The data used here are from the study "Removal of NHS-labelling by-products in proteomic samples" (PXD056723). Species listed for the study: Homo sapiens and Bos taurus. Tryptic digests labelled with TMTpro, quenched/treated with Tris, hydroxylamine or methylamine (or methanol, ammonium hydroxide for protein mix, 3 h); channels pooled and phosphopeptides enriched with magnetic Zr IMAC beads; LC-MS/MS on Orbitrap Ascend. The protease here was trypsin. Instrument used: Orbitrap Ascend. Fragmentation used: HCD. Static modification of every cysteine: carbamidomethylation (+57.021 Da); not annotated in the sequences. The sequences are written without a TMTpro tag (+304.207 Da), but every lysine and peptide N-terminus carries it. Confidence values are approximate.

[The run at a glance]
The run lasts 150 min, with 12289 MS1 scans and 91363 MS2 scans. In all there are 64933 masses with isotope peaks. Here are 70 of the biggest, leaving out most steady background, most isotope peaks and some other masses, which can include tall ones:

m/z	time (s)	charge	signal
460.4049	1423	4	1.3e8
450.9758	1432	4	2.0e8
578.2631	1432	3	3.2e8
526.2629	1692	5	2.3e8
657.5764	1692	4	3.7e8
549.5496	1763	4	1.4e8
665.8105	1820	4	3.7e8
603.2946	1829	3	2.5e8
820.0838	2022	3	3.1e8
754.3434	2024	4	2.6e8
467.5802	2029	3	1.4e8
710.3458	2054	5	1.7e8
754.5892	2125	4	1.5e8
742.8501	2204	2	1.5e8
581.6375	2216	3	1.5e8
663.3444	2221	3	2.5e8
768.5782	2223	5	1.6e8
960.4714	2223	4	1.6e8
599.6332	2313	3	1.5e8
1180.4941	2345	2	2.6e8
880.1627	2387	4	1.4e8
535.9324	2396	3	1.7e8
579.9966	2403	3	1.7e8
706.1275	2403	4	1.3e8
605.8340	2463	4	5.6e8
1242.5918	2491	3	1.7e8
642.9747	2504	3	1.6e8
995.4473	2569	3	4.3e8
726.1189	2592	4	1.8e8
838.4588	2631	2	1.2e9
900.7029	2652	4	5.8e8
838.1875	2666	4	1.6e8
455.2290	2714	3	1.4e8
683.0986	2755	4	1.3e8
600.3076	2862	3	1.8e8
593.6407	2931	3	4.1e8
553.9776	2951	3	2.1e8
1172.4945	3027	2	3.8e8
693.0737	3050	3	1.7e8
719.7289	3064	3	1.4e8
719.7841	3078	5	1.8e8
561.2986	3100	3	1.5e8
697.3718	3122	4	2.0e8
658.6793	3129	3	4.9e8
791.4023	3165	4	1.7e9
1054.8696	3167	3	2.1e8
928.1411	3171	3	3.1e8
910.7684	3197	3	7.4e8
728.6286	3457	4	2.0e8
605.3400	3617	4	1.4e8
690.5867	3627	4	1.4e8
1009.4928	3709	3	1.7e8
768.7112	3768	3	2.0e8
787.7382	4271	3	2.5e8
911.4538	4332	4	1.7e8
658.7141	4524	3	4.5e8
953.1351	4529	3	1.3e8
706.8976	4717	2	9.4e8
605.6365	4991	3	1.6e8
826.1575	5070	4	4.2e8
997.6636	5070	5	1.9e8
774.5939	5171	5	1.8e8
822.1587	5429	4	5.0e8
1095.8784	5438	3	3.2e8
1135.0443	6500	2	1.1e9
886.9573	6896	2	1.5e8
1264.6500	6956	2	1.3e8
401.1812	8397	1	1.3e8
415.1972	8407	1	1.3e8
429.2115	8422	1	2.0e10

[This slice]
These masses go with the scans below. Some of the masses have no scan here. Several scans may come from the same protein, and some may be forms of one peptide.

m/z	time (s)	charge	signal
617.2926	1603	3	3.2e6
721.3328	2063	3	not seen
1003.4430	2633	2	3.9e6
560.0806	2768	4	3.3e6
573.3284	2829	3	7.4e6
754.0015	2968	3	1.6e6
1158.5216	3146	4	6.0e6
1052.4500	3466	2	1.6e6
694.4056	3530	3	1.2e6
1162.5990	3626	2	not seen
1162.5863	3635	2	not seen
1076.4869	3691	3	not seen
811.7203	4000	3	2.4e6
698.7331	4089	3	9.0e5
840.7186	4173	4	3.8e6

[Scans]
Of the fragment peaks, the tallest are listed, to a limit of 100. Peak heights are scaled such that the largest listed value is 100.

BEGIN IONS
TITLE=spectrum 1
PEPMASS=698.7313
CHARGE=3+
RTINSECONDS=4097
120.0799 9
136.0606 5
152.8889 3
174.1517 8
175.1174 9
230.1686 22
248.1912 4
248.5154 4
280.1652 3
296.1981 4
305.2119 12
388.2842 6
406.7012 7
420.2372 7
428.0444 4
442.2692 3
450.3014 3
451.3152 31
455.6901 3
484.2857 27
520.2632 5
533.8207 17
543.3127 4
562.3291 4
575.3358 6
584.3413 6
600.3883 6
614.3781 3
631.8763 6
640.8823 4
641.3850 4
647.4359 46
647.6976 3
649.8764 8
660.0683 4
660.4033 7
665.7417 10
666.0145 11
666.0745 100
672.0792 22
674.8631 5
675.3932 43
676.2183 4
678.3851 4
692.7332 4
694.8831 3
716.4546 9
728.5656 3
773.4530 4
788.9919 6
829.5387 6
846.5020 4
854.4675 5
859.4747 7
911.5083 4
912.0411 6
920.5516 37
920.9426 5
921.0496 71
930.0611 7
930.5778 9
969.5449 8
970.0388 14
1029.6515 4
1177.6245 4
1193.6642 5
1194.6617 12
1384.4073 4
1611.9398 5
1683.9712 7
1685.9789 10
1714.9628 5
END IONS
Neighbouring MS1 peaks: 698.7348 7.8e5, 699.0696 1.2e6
Sequences that fit:
1) DKDVTLS[Phospho]PVK	98%
Annotation: prec-98^3 666.0745, y3 647.4359, b7-98^2 675.3932, y1 451.3152, b3^2 484.2857, b4^2 533.8207, intact tag 305.2119, y6-98 930.5778, y4-98 716.4546, b1 420.2372, y5-98 829.5387, b5-18^2 575.3358, b6-18^2 631.8763, y9-98^2 788.9919, b5^2 584.3413, prec-18^3 692.7332, y7-98 1029.6515, b6^2 M+1 641.3850, b6^2 640.8823, b9-98^2 773.4530

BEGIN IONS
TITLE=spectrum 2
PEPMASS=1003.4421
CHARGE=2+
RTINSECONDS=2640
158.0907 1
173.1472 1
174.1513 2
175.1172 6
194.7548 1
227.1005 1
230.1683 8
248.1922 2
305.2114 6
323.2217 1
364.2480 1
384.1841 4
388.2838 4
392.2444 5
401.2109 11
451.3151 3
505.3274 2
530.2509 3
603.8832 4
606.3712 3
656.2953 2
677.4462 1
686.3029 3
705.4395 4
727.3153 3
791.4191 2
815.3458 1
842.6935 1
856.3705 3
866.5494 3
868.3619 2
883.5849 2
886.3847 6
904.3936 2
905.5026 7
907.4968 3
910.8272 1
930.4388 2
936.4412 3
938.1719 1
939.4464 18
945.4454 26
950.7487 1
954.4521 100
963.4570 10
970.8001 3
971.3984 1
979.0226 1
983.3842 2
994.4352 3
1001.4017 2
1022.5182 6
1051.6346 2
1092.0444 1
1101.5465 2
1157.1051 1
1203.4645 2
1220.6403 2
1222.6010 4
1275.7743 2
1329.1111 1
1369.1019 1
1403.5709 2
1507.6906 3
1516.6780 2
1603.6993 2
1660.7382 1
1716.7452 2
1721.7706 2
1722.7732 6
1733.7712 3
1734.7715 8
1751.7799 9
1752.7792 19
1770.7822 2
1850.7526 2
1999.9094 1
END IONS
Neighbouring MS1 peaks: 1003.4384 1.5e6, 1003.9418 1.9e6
Sequences that fit:
1) SLTVSDDAESS[Phospho]EPER	55%
2) SLTVSDDAES[Phospho]SEPER	45%
These differ only in where the modification sits.
Annotation, assuming the first: prec-98^2 954.4521, y3 401.2109, y1 175.1172, b7 1022.5182, y8-98 886.3847, intact tag 305.2114, b1 392.2444, b9 1222.6010, b4 705.4395, y3-17 384.1841, y6-98 686.3029, prec-18^2 994.4352, b14-98 1733.7712, b3 606.3712, b6 907.4968, y4 530.2509, b12-98 1507.6906, y9-98 1001.4017, b2 505.3274, y13-98 1403.5709, y11-98 1203.4645, a1 364.2480, y1-17 158.0907, int EP 227.1005, y7-98 815.3458, a4 677.4462

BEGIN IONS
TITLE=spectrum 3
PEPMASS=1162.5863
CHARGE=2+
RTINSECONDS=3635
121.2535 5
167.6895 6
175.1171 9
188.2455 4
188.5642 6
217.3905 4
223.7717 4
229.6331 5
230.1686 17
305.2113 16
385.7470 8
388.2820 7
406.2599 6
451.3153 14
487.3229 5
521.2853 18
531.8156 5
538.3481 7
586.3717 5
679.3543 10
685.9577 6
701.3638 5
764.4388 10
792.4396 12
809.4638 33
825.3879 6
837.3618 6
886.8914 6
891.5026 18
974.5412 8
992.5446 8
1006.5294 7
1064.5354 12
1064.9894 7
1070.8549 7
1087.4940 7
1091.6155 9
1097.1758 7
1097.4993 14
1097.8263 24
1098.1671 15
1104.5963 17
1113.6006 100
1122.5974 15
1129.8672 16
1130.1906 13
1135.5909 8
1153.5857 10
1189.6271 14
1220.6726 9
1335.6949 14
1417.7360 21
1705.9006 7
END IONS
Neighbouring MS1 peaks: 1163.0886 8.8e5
Sequences that fit:
1) TDTGIVTVEQS[Phospho]PSSSK	99%
Annotation: prec-98^2 1113.6006, y5 809.4638, b11-98 1417.7360, b6 891.5026, b2 521.2853, intact tag 305.2113, y1 451.3153, y10-98 1335.6949, b5 792.4396, b4 679.3543, prec-18^2 1153.5857, a5 764.4388, b9 1220.6726, b8 1091.6155, b7-18 974.5412, b7 992.5446, y8-98 1135.5909, y14-98 1705.9006, y7-98 1006.5294, y7-17 1087.4940, y2 538.3481, b1 406.2599

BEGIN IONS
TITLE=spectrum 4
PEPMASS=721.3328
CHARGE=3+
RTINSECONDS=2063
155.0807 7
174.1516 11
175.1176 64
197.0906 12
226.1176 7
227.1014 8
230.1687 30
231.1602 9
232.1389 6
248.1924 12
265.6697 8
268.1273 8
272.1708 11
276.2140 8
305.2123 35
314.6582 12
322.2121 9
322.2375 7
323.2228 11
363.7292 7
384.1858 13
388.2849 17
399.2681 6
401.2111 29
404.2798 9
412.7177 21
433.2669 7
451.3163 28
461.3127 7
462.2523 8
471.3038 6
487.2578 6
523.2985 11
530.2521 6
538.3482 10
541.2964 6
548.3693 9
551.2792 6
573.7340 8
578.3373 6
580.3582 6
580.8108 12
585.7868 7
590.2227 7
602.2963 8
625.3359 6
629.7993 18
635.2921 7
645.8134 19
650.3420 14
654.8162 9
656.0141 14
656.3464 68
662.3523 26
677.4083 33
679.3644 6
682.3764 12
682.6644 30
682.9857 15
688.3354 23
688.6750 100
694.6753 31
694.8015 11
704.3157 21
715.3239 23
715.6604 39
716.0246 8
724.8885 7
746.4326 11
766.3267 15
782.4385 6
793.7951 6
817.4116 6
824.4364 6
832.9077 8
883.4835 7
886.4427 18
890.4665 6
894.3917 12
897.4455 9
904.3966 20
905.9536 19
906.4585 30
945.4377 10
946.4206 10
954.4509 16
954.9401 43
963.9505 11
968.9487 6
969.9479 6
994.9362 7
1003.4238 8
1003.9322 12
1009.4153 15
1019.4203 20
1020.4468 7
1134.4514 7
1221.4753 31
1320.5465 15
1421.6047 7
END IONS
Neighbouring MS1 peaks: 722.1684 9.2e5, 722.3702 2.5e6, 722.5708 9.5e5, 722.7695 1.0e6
Sequences that fit:
1) RS[Phospho]LTVSDDAESSEPER	99%
Annotation: prec-98^3 688.6750, y1 175.1176, prec-17^3 715.6604, intact tag 305.2123, y11 1221.4753, y3 401.2111, prec-18^3 715.3239, b4-18^2 412.7177, y6 704.3157, y9 1019.4203, y8 904.3966, b8^2 629.7993, y12 1320.5465, y3-17 384.1858, b8-98^2 580.8108, b2^2 314.6582, b7-98^2 523.2985, b1^2 231.1602, b3-98^2 322.2121, b5-18^2 462.2523, b2-98^2 265.6697, y13 1421.6047, b1 461.3127, y10 1134.4514, y4 530.2521, b4-18 824.4364

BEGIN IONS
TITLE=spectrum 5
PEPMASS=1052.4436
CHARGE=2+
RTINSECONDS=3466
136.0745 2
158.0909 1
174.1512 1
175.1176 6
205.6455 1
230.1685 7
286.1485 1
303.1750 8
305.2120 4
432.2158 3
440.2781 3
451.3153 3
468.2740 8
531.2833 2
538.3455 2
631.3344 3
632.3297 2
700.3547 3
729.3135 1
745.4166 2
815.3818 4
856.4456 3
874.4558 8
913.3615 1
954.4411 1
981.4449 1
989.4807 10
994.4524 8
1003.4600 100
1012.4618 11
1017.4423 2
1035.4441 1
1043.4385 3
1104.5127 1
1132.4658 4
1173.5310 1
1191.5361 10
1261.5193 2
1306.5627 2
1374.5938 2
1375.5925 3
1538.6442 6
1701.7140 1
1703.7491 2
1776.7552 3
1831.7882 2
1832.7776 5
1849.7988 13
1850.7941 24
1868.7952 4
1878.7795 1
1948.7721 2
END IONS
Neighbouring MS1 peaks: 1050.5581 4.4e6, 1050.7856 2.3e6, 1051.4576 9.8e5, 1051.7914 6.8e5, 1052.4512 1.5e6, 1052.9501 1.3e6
Sequences that fit:
1) YYS[Phospho]DSDDELTVEQR	99%
Annotation: prec-98^2 1003.4600, y8 989.4807, y10 1191.5361, y2 303.1750, y7 874.4558, b1 468.2740, y1 175.1176, y13-98 1538.6442, b4-98 815.3818, b7-98 1132.4658, intact tag 305.2120, prec-18^2 1043.4385, y12-98 1375.5925, y3 432.2158, b3-98 700.3547, y7-18 856.4456, a1 440.2781, b2 631.3344, y6 745.4166, b6-98 1017.4423, y11 1306.5627, b13-98 1831.7882, imm Y 136.0745, b12-98 1703.7491, b9-98 1374.5938, y5 632.3297, y4 531.2833, y9 1104.5127, y10-18 1173.5310, y1-17 158.0909, y2-17 286.1485, b4 913.3615

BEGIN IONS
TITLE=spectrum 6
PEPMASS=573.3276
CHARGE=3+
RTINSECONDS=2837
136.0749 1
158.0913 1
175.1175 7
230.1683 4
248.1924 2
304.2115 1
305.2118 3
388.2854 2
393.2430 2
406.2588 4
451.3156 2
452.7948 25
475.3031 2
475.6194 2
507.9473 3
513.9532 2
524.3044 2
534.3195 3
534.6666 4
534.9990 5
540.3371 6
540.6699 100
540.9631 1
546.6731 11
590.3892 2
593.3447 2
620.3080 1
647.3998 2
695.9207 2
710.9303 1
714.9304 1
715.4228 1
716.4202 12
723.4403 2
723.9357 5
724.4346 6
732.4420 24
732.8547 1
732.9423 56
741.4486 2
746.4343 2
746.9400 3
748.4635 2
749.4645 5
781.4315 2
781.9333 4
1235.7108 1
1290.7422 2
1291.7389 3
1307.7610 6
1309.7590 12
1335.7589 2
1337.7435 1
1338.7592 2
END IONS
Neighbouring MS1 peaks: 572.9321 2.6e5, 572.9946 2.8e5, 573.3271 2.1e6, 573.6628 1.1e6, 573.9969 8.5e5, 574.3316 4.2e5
Sequences that fit:
1) TQLS[Phospho]PSIKR	99%
Annotation: prec-98^3 540.6699, y5^2 452.7948, b4-98 716.4202, y1 175.1175, b1 406.2588, intact tag 305.2118, b2 534.3195, b8-98^2 723.4403, y2-17 590.3892, b3 647.3998, y2^2 304.2115, y1-17 158.0913

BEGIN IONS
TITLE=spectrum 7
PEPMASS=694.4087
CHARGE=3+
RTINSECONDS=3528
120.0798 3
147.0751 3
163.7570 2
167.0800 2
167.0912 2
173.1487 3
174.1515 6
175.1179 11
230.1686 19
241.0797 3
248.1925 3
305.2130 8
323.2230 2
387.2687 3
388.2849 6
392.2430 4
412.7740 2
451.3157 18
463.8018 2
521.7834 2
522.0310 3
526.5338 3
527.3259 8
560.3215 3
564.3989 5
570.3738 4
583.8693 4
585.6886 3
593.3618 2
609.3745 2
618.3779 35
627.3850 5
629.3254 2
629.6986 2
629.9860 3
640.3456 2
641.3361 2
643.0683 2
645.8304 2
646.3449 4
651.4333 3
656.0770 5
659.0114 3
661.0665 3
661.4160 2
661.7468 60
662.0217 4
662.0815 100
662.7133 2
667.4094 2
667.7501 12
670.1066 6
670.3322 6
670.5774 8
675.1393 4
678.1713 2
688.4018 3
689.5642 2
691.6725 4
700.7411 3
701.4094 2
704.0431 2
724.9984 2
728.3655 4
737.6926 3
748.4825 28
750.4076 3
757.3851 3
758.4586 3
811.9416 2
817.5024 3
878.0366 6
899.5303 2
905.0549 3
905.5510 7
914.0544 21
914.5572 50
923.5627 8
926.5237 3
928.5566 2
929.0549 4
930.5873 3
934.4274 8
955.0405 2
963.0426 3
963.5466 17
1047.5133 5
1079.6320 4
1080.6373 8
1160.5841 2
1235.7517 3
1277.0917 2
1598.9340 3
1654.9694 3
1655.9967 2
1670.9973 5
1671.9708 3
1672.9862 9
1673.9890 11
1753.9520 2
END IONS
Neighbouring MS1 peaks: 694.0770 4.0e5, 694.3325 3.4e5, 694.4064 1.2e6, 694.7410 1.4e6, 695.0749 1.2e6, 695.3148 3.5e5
Sequences that fit:
1) SKTQLS[Phospho]PSIK	99%
Annotation: prec-98^3 M+1 662.0815, prec-98^3 661.7468, b6-98^2 618.3779, y4 748.4825, y1 451.3157, b4^2 527.3259, intact tag 305.2130, y2 564.3989, b5^2 583.8693, b1 392.2430, y5-98 817.5024, y6-98 930.5873, b6-98 1235.7517, b8-18^2 750.4076, prec-18^3 688.4018, y3 651.4333, b2^2 412.7740

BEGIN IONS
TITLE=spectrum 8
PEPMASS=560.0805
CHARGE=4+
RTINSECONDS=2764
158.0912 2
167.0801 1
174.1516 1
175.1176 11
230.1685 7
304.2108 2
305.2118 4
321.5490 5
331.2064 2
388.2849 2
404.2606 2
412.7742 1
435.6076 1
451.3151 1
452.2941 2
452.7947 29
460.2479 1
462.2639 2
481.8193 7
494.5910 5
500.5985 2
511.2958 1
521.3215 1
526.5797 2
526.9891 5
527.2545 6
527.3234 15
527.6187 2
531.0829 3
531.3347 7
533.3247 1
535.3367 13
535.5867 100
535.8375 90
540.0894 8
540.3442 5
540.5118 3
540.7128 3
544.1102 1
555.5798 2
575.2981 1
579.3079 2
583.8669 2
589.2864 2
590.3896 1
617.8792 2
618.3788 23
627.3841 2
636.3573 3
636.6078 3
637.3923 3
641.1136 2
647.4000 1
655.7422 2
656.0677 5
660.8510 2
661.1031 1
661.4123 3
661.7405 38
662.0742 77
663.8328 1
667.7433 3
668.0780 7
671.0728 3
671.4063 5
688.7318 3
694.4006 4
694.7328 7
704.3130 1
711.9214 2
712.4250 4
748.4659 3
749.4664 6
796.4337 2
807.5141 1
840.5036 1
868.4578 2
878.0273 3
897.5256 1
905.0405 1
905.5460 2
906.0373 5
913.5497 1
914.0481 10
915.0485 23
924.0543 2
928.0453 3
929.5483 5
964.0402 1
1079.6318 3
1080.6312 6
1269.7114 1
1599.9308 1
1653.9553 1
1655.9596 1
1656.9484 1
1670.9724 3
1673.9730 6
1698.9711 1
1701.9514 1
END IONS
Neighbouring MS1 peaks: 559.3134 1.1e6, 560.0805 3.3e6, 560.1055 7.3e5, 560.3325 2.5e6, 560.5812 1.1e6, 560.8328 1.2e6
Against scan 7, this peptide measures about 156.09 Da heavier. The peaks in common include that scan's b2^2, b4^2 and b5^2.
Sequences that fit:
1) SKTQLS[Phospho]PSIKR	99%
Annotation: prec-98^4 535.5867, prec-98^4 M+1 535.8375, y5^2 452.7947, b6-98^2 618.3788, b4^2 527.3234, y1 175.1176, intact tag 305.2118, y1-17 158.0912, y2^2 304.2108, b5^2 583.8669, b2-17^2 404.2606, prec-18^4 555.5798, y2-17 590.3896, b2^2 412.7742, b2-17 807.5141

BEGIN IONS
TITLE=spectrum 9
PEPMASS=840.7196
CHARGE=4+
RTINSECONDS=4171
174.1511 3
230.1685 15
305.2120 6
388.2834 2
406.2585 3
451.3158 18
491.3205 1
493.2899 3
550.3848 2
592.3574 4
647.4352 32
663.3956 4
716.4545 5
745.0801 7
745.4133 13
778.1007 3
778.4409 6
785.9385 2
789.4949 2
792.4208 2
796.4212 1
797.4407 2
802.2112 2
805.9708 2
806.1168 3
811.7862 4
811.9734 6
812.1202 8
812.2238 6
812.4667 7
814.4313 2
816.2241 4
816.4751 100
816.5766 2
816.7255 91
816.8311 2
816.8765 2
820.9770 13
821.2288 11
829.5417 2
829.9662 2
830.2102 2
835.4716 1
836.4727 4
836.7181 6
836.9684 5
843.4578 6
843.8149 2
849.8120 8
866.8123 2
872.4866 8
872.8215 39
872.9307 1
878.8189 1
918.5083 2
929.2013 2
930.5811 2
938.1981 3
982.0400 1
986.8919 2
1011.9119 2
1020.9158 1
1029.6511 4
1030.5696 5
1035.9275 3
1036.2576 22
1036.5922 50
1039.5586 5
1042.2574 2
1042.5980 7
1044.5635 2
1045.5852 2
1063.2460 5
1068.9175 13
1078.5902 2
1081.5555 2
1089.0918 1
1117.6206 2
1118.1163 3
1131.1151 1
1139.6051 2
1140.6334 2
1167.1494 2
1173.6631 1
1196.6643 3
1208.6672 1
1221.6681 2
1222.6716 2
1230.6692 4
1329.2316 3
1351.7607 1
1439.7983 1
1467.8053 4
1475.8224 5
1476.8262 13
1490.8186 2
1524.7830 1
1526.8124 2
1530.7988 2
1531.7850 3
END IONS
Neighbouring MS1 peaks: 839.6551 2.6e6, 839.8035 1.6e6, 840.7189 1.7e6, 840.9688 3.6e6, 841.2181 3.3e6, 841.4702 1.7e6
Sequences that fit:
1) TSVATSTEGKDKDVTLS[Phospho]PVK	99%
Annotation: y3 647.4352, y1 451.3158, b13^3 M+1 745.4133, b15^3 M+1 812.1202, b13^3 745.0801, b11^2 843.4578, b14^3 M+1 778.4409, intact tag 305.2120, y4-98 716.4545, prec-98^4 816.2241, b4 663.3956, b3 592.3574, b15^3 811.7862, y7-98 1029.6511, b1 406.2585, b14^3 778.1007, b2 493.2899, y5-98 829.5417, y2 550.3848, y6-98 930.5811, y4 814.4313, b8 1081.5555, b10^2 785.9385, y4-18 796.4212, b15-17^2 1208.6672

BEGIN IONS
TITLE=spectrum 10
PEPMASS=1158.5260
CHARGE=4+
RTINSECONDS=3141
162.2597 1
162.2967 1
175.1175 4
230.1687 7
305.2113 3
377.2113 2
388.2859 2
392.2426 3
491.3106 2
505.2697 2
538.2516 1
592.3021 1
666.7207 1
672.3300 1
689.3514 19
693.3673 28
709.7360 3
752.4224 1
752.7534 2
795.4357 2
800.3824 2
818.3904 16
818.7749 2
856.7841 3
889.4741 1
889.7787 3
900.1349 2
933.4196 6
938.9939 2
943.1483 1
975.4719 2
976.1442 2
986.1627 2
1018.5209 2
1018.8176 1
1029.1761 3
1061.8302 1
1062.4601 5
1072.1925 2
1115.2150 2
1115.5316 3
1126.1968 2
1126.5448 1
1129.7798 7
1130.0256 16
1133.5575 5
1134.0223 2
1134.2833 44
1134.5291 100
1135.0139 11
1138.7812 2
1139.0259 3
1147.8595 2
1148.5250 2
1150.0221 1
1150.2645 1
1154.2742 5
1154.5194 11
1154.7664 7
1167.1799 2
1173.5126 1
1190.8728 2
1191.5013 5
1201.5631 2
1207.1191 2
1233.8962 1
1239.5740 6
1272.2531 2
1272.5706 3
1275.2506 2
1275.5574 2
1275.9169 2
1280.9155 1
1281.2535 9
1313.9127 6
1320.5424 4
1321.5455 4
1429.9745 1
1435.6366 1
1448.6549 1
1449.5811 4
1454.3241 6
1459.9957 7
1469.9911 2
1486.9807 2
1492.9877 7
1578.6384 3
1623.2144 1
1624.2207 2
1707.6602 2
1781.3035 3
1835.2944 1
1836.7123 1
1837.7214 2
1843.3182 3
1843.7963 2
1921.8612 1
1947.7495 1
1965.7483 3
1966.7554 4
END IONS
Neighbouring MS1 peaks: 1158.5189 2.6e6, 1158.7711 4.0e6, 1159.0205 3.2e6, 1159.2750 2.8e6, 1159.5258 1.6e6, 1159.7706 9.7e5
Sequences that fit:
1) SVSDPVEDKKEQES[Phospho]DEEEEEEEEDEPSGATTR	99%
Annotation: b4 693.3673, y7 689.3514, y8 818.3904, prec-17^4 M+1 1154.5194, prec-17^4 M+2 1154.7664, y9 933.4196, y10 1062.4601, b8 1133.5575, y11 1191.5013, prec-17^4 1154.2742, y1 175.1175, y12 M+1 1321.5455, y17 M+1 1966.7554, y12 1320.5424, y13 1449.5811, intact tag 305.2113, b1 392.2426, y14 1578.6384, y17 1965.7483, b11^3 709.7360, prec-98^4 1134.0223, y15 1707.6602, y16 M+1 1837.7214, b12^3 M+1 752.7534, b13^3 795.4357, y5 505.2697, y3 377.2113, y8-18 800.3824, b2 491.3106, b17^3 975.4719, b7 1018.5209, y16 1836.7123, y17-18 1947.7495, y7-17 672.3300, b12^3 752.4224, b10^3 666.7207, y6 592.3021

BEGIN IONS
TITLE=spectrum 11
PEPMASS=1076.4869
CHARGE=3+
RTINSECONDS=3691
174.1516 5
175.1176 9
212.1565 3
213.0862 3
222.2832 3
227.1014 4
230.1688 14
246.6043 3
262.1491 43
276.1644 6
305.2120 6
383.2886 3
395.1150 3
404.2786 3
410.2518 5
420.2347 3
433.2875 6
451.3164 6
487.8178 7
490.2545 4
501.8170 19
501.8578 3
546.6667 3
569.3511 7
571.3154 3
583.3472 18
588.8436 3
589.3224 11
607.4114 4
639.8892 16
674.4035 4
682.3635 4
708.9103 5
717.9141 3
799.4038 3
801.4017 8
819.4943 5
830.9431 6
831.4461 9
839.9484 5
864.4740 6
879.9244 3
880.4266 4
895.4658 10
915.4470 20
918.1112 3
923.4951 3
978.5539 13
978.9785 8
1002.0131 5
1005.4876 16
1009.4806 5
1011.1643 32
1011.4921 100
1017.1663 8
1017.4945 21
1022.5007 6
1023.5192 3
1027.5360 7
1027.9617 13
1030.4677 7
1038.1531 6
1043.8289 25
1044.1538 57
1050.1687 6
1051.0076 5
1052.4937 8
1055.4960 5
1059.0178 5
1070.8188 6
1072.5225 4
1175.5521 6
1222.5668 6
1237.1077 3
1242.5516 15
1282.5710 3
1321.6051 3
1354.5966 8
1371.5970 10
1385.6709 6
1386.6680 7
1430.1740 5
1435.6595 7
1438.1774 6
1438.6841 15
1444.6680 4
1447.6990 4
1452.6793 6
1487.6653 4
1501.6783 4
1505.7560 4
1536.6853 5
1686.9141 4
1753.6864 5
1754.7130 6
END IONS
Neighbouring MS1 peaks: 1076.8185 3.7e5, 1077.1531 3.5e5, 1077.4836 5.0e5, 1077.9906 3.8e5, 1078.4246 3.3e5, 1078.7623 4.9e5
Sequences that fit:
1) KQHYLS[Phospho]S[Phospho]EDEPDDNPDVLDSR	99%
Annotation: y2 262.1491, y8 915.4470, b3^2 501.8170, b4^2 583.3472, b5^2 639.8892, y11 1242.5516, y5 589.3224, y12 1371.5970, y1 175.1176, y7 801.4017, y9 1030.4677, intact tag 305.2120, b2^2 433.2875, b6-98^2 674.4035, b9-98^2 M+1 880.4266, y4 490.2545, y5-18 571.3154, b9-98^2 879.9244

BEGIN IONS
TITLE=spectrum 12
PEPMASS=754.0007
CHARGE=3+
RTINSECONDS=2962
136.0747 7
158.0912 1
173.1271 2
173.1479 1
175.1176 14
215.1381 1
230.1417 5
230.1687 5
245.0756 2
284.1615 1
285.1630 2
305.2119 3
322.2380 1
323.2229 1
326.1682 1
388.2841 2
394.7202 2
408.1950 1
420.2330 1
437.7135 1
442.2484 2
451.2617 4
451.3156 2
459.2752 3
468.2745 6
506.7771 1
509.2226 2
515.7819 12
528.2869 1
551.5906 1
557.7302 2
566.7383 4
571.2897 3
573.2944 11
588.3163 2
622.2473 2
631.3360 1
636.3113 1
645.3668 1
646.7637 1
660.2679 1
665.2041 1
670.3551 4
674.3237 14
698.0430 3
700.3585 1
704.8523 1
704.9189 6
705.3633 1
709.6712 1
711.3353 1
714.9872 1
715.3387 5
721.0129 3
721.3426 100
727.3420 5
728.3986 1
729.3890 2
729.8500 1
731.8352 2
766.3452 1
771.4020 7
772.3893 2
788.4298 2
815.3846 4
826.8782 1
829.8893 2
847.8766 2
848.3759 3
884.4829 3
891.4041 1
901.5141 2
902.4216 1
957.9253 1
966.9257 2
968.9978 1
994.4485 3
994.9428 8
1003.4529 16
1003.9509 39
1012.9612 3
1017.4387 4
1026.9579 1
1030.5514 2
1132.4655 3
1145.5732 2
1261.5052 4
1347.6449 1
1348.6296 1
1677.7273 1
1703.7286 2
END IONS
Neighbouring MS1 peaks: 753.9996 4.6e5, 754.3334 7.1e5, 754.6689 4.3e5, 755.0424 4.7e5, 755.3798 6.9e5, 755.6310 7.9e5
Against scan 5, the neutral mass is about 156.11 Da heavier. The peaks in common include that scan's b1, b2 and y1. Shifted by that mass: scan 5's y2 to 459.2752 (y3 here), y3 to 588.3163 (y4 here), y5 to 788.4298 (y6 here), y6 to 901.5141 (y7 here), y7 to 1030.5514 (y8 here).
Sequences that fit:
1) YYS[Phospho]DSDDELTVEQRR	99%
Annotation: prec-98^3 721.3426, y1 175.1176, y11^2 674.3237, y8^2 515.7819, y9^2 573.2944, b14-98^2 M+1 994.9428, y6-17 771.4020, imm Y 136.0747, b1 468.2745, y3^2 230.1417, b6-98 1017.4387, b4-98 815.3846, y7^2 451.2617, b8-98 1261.5052, y5-17 670.3551, b14-98^2 994.4485, intact tag 305.2119, y4-17 571.2897, b7-98 1132.4655, y7-17 884.4829, y3 459.2752, y14-98^2 M+1 848.3759, y14-98^2 847.8766, y3-17 442.2484, int QR 285.1630, y12^2 731.8352, int DE 245.0756, y9 1145.5732, y4 588.3163, y7 901.5141, y6 788.4298, y6^2 394.7202, y8 1030.5514, y8-18^2 506.7771, y13-98^2 766.3452, b2 631.3360, y11 1347.6449, y1-17 158.0912, int LT 215.1381, b3-98 700.3585, b5-98 902.4216

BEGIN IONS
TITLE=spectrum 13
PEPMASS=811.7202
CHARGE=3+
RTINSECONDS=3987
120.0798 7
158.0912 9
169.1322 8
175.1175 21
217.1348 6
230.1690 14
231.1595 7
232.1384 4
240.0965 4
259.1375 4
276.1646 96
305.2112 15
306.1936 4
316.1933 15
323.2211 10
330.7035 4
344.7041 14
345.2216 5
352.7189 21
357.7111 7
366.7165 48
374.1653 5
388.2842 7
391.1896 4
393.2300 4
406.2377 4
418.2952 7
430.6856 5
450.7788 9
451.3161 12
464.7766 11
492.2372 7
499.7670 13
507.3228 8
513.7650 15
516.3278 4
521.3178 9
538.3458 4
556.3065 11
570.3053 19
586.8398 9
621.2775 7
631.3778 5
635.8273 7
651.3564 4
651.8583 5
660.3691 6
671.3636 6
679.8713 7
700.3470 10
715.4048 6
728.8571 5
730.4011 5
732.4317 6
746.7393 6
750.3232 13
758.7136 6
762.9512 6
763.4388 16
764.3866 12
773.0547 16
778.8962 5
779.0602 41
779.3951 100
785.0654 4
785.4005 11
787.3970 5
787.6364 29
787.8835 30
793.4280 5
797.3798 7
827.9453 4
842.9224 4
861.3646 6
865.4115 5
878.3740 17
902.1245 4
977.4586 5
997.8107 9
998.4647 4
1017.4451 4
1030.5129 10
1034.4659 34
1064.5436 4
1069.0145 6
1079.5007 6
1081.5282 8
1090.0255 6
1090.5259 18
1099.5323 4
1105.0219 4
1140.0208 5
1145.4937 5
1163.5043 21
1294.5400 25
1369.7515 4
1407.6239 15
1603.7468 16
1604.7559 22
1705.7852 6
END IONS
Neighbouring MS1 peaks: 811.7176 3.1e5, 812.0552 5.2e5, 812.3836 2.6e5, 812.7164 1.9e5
Sequences that fit:
1) RTS[Phospho]TPVIMEGVQEETDTR	75%
2) RTST[Phospho]PVIMEGVQEETDTR	15%
3) RT[Phospho]STPVIMEGVQEETDTR	5%
These differ only in where the modification sits.
Annotation, assuming the first: prec-98^3 M+1 779.3951, y2 276.1646, b4-98^2 366.7165, prec-98^3 779.0602, y9 1034.4659, y11 1294.5400, y14 M+1 1604.7559, y10 1163.5043, y1 175.1175, b7^2 570.3053, y7 878.3740, y14 1603.7468, intact tag 305.2112, b6^2 513.7650, b3-98^2 316.1933, y12 1407.6239, y6 750.3232, b6-98^2 464.7766, b16-98^2 1030.5129, b9^2 700.3470, y1-17 158.0912, b8-98^2 586.8398, b7-98^2 521.3178, y5 621.2775, b8^2 635.8273, b1^2 231.1595, y4 492.2372, b10-98^2 679.8713, b16^2 1079.5007, b4-98 732.4317, b3-98 631.3778, b10^2 728.8571, b9-98^2 M+1 651.8583, b12-98^2 793.4280, y10-18 1145.4937, y3-17 374.1653, y7-18^2 430.6856, y9-17 1017.4451, y3 391.1896, b9-98^2 651.3564, y2-17 259.1375

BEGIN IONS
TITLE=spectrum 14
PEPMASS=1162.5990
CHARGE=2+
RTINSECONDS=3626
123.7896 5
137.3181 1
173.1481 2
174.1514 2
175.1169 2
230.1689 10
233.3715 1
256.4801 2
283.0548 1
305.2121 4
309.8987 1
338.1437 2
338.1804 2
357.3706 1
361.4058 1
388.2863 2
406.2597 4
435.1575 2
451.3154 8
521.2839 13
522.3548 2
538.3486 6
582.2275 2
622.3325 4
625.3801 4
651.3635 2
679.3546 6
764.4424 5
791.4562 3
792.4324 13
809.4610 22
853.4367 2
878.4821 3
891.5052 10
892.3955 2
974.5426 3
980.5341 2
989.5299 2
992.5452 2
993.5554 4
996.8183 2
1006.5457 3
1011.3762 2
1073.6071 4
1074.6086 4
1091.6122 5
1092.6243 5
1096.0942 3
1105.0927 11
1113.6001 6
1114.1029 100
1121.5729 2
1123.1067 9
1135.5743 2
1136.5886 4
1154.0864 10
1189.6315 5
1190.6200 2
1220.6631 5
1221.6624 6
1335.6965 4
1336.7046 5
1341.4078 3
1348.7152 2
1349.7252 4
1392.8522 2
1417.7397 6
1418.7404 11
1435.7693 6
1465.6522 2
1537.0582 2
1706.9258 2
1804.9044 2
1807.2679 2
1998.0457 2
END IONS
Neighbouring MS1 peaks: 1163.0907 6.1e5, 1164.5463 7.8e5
The same precursor as scan 3 and at about the same time. Shared peaks include that scan's b5, b6, b7, b8, b9, y1, y2 and y5.
Sequences that fit:
1) TDTGIVTVEQS[Phospho]PSSSK	90%
Annotation: y5 809.4610, b2 521.2839, b5 792.4324, b11-98 M+1 1418.7404, prec-17^2 1154.0864, b6 891.5052, y1 451.3154, y2 538.3486, b11-98 1417.7397, b4 679.3546, prec-98^2 1113.6001, b9 M+1 1221.6624, y10-98 M+1 1336.7046, b9 1220.6631, a5 764.4424, b8 M+1 1092.6243, b8 1091.6122, b8-18 M+1 1074.6086, intact tag 305.2121, y10-98 1335.6965, b1 406.2597, y3 625.3801, b3 622.3325, b10 M+1 1349.7252, b8-18 1073.6071, y6-98 878.4821, b7-18 974.5426, y7-98 1006.5457, y5-18 791.4562, b10 1348.7152, b7 992.5452, y8-98 1135.5743

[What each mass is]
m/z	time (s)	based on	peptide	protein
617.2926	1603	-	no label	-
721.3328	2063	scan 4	RS[Phospho]LTVSDDAESSEPER	BOD1L1
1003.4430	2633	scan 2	SLTVSDDAESS[Phospho]EPER (site uncertain)	BOD1L1
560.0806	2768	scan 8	SKTQLS[Phospho]PSIKR	BOD1L1
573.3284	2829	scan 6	TQLS[Phospho]PSIKR	BOD1L1
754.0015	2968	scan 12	YYS[Phospho]DSDDELTVEQRR	BOD1L1
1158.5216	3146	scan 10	SVSDPVEDKKEQES[Phospho]DEEEEEEEEDEPSGATTR	BOD1L1
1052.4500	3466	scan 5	YYS[Phospho]DSDDELTVEQR	BOD1L1
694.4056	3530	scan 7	SKTQLS[Phospho]PSIK	BOD1L1
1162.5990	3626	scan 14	TDTGIVTVEQS[Phospho]PSSSK	BOD1L1
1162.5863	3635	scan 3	TDTGIVTVEQS[Phospho]PSSSK	BOD1L1
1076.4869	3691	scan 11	KQHYLS[Phospho]S[Phospho]EDEPDDNPDVLDSR	BOD1L1
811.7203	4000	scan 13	RTS[Phospho]TPVIMEGVQEETDTR (site uncertain)	BOD1L1
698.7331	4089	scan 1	DKDVTLS[Phospho]PVK	BOD1L1
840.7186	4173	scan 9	TSVATSTEGKDKDVTLS[Phospho]PVK	BOD1L1

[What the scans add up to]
- Scans 1, 2, 3, 4, 5, 6, 7, 8, 9, 10, 11, 12, 13 and 14: 13 peptides of Biorientation of chromosomes in cell division protein 1-like 1 (BOD1L1, Q8NFC6). These scans cover residues 480-494, 657-674, 1515-1534, 2774-2794, 2895-2910, 2953-2968, 2973-3004 and 3014-3024 of its 3051 residues.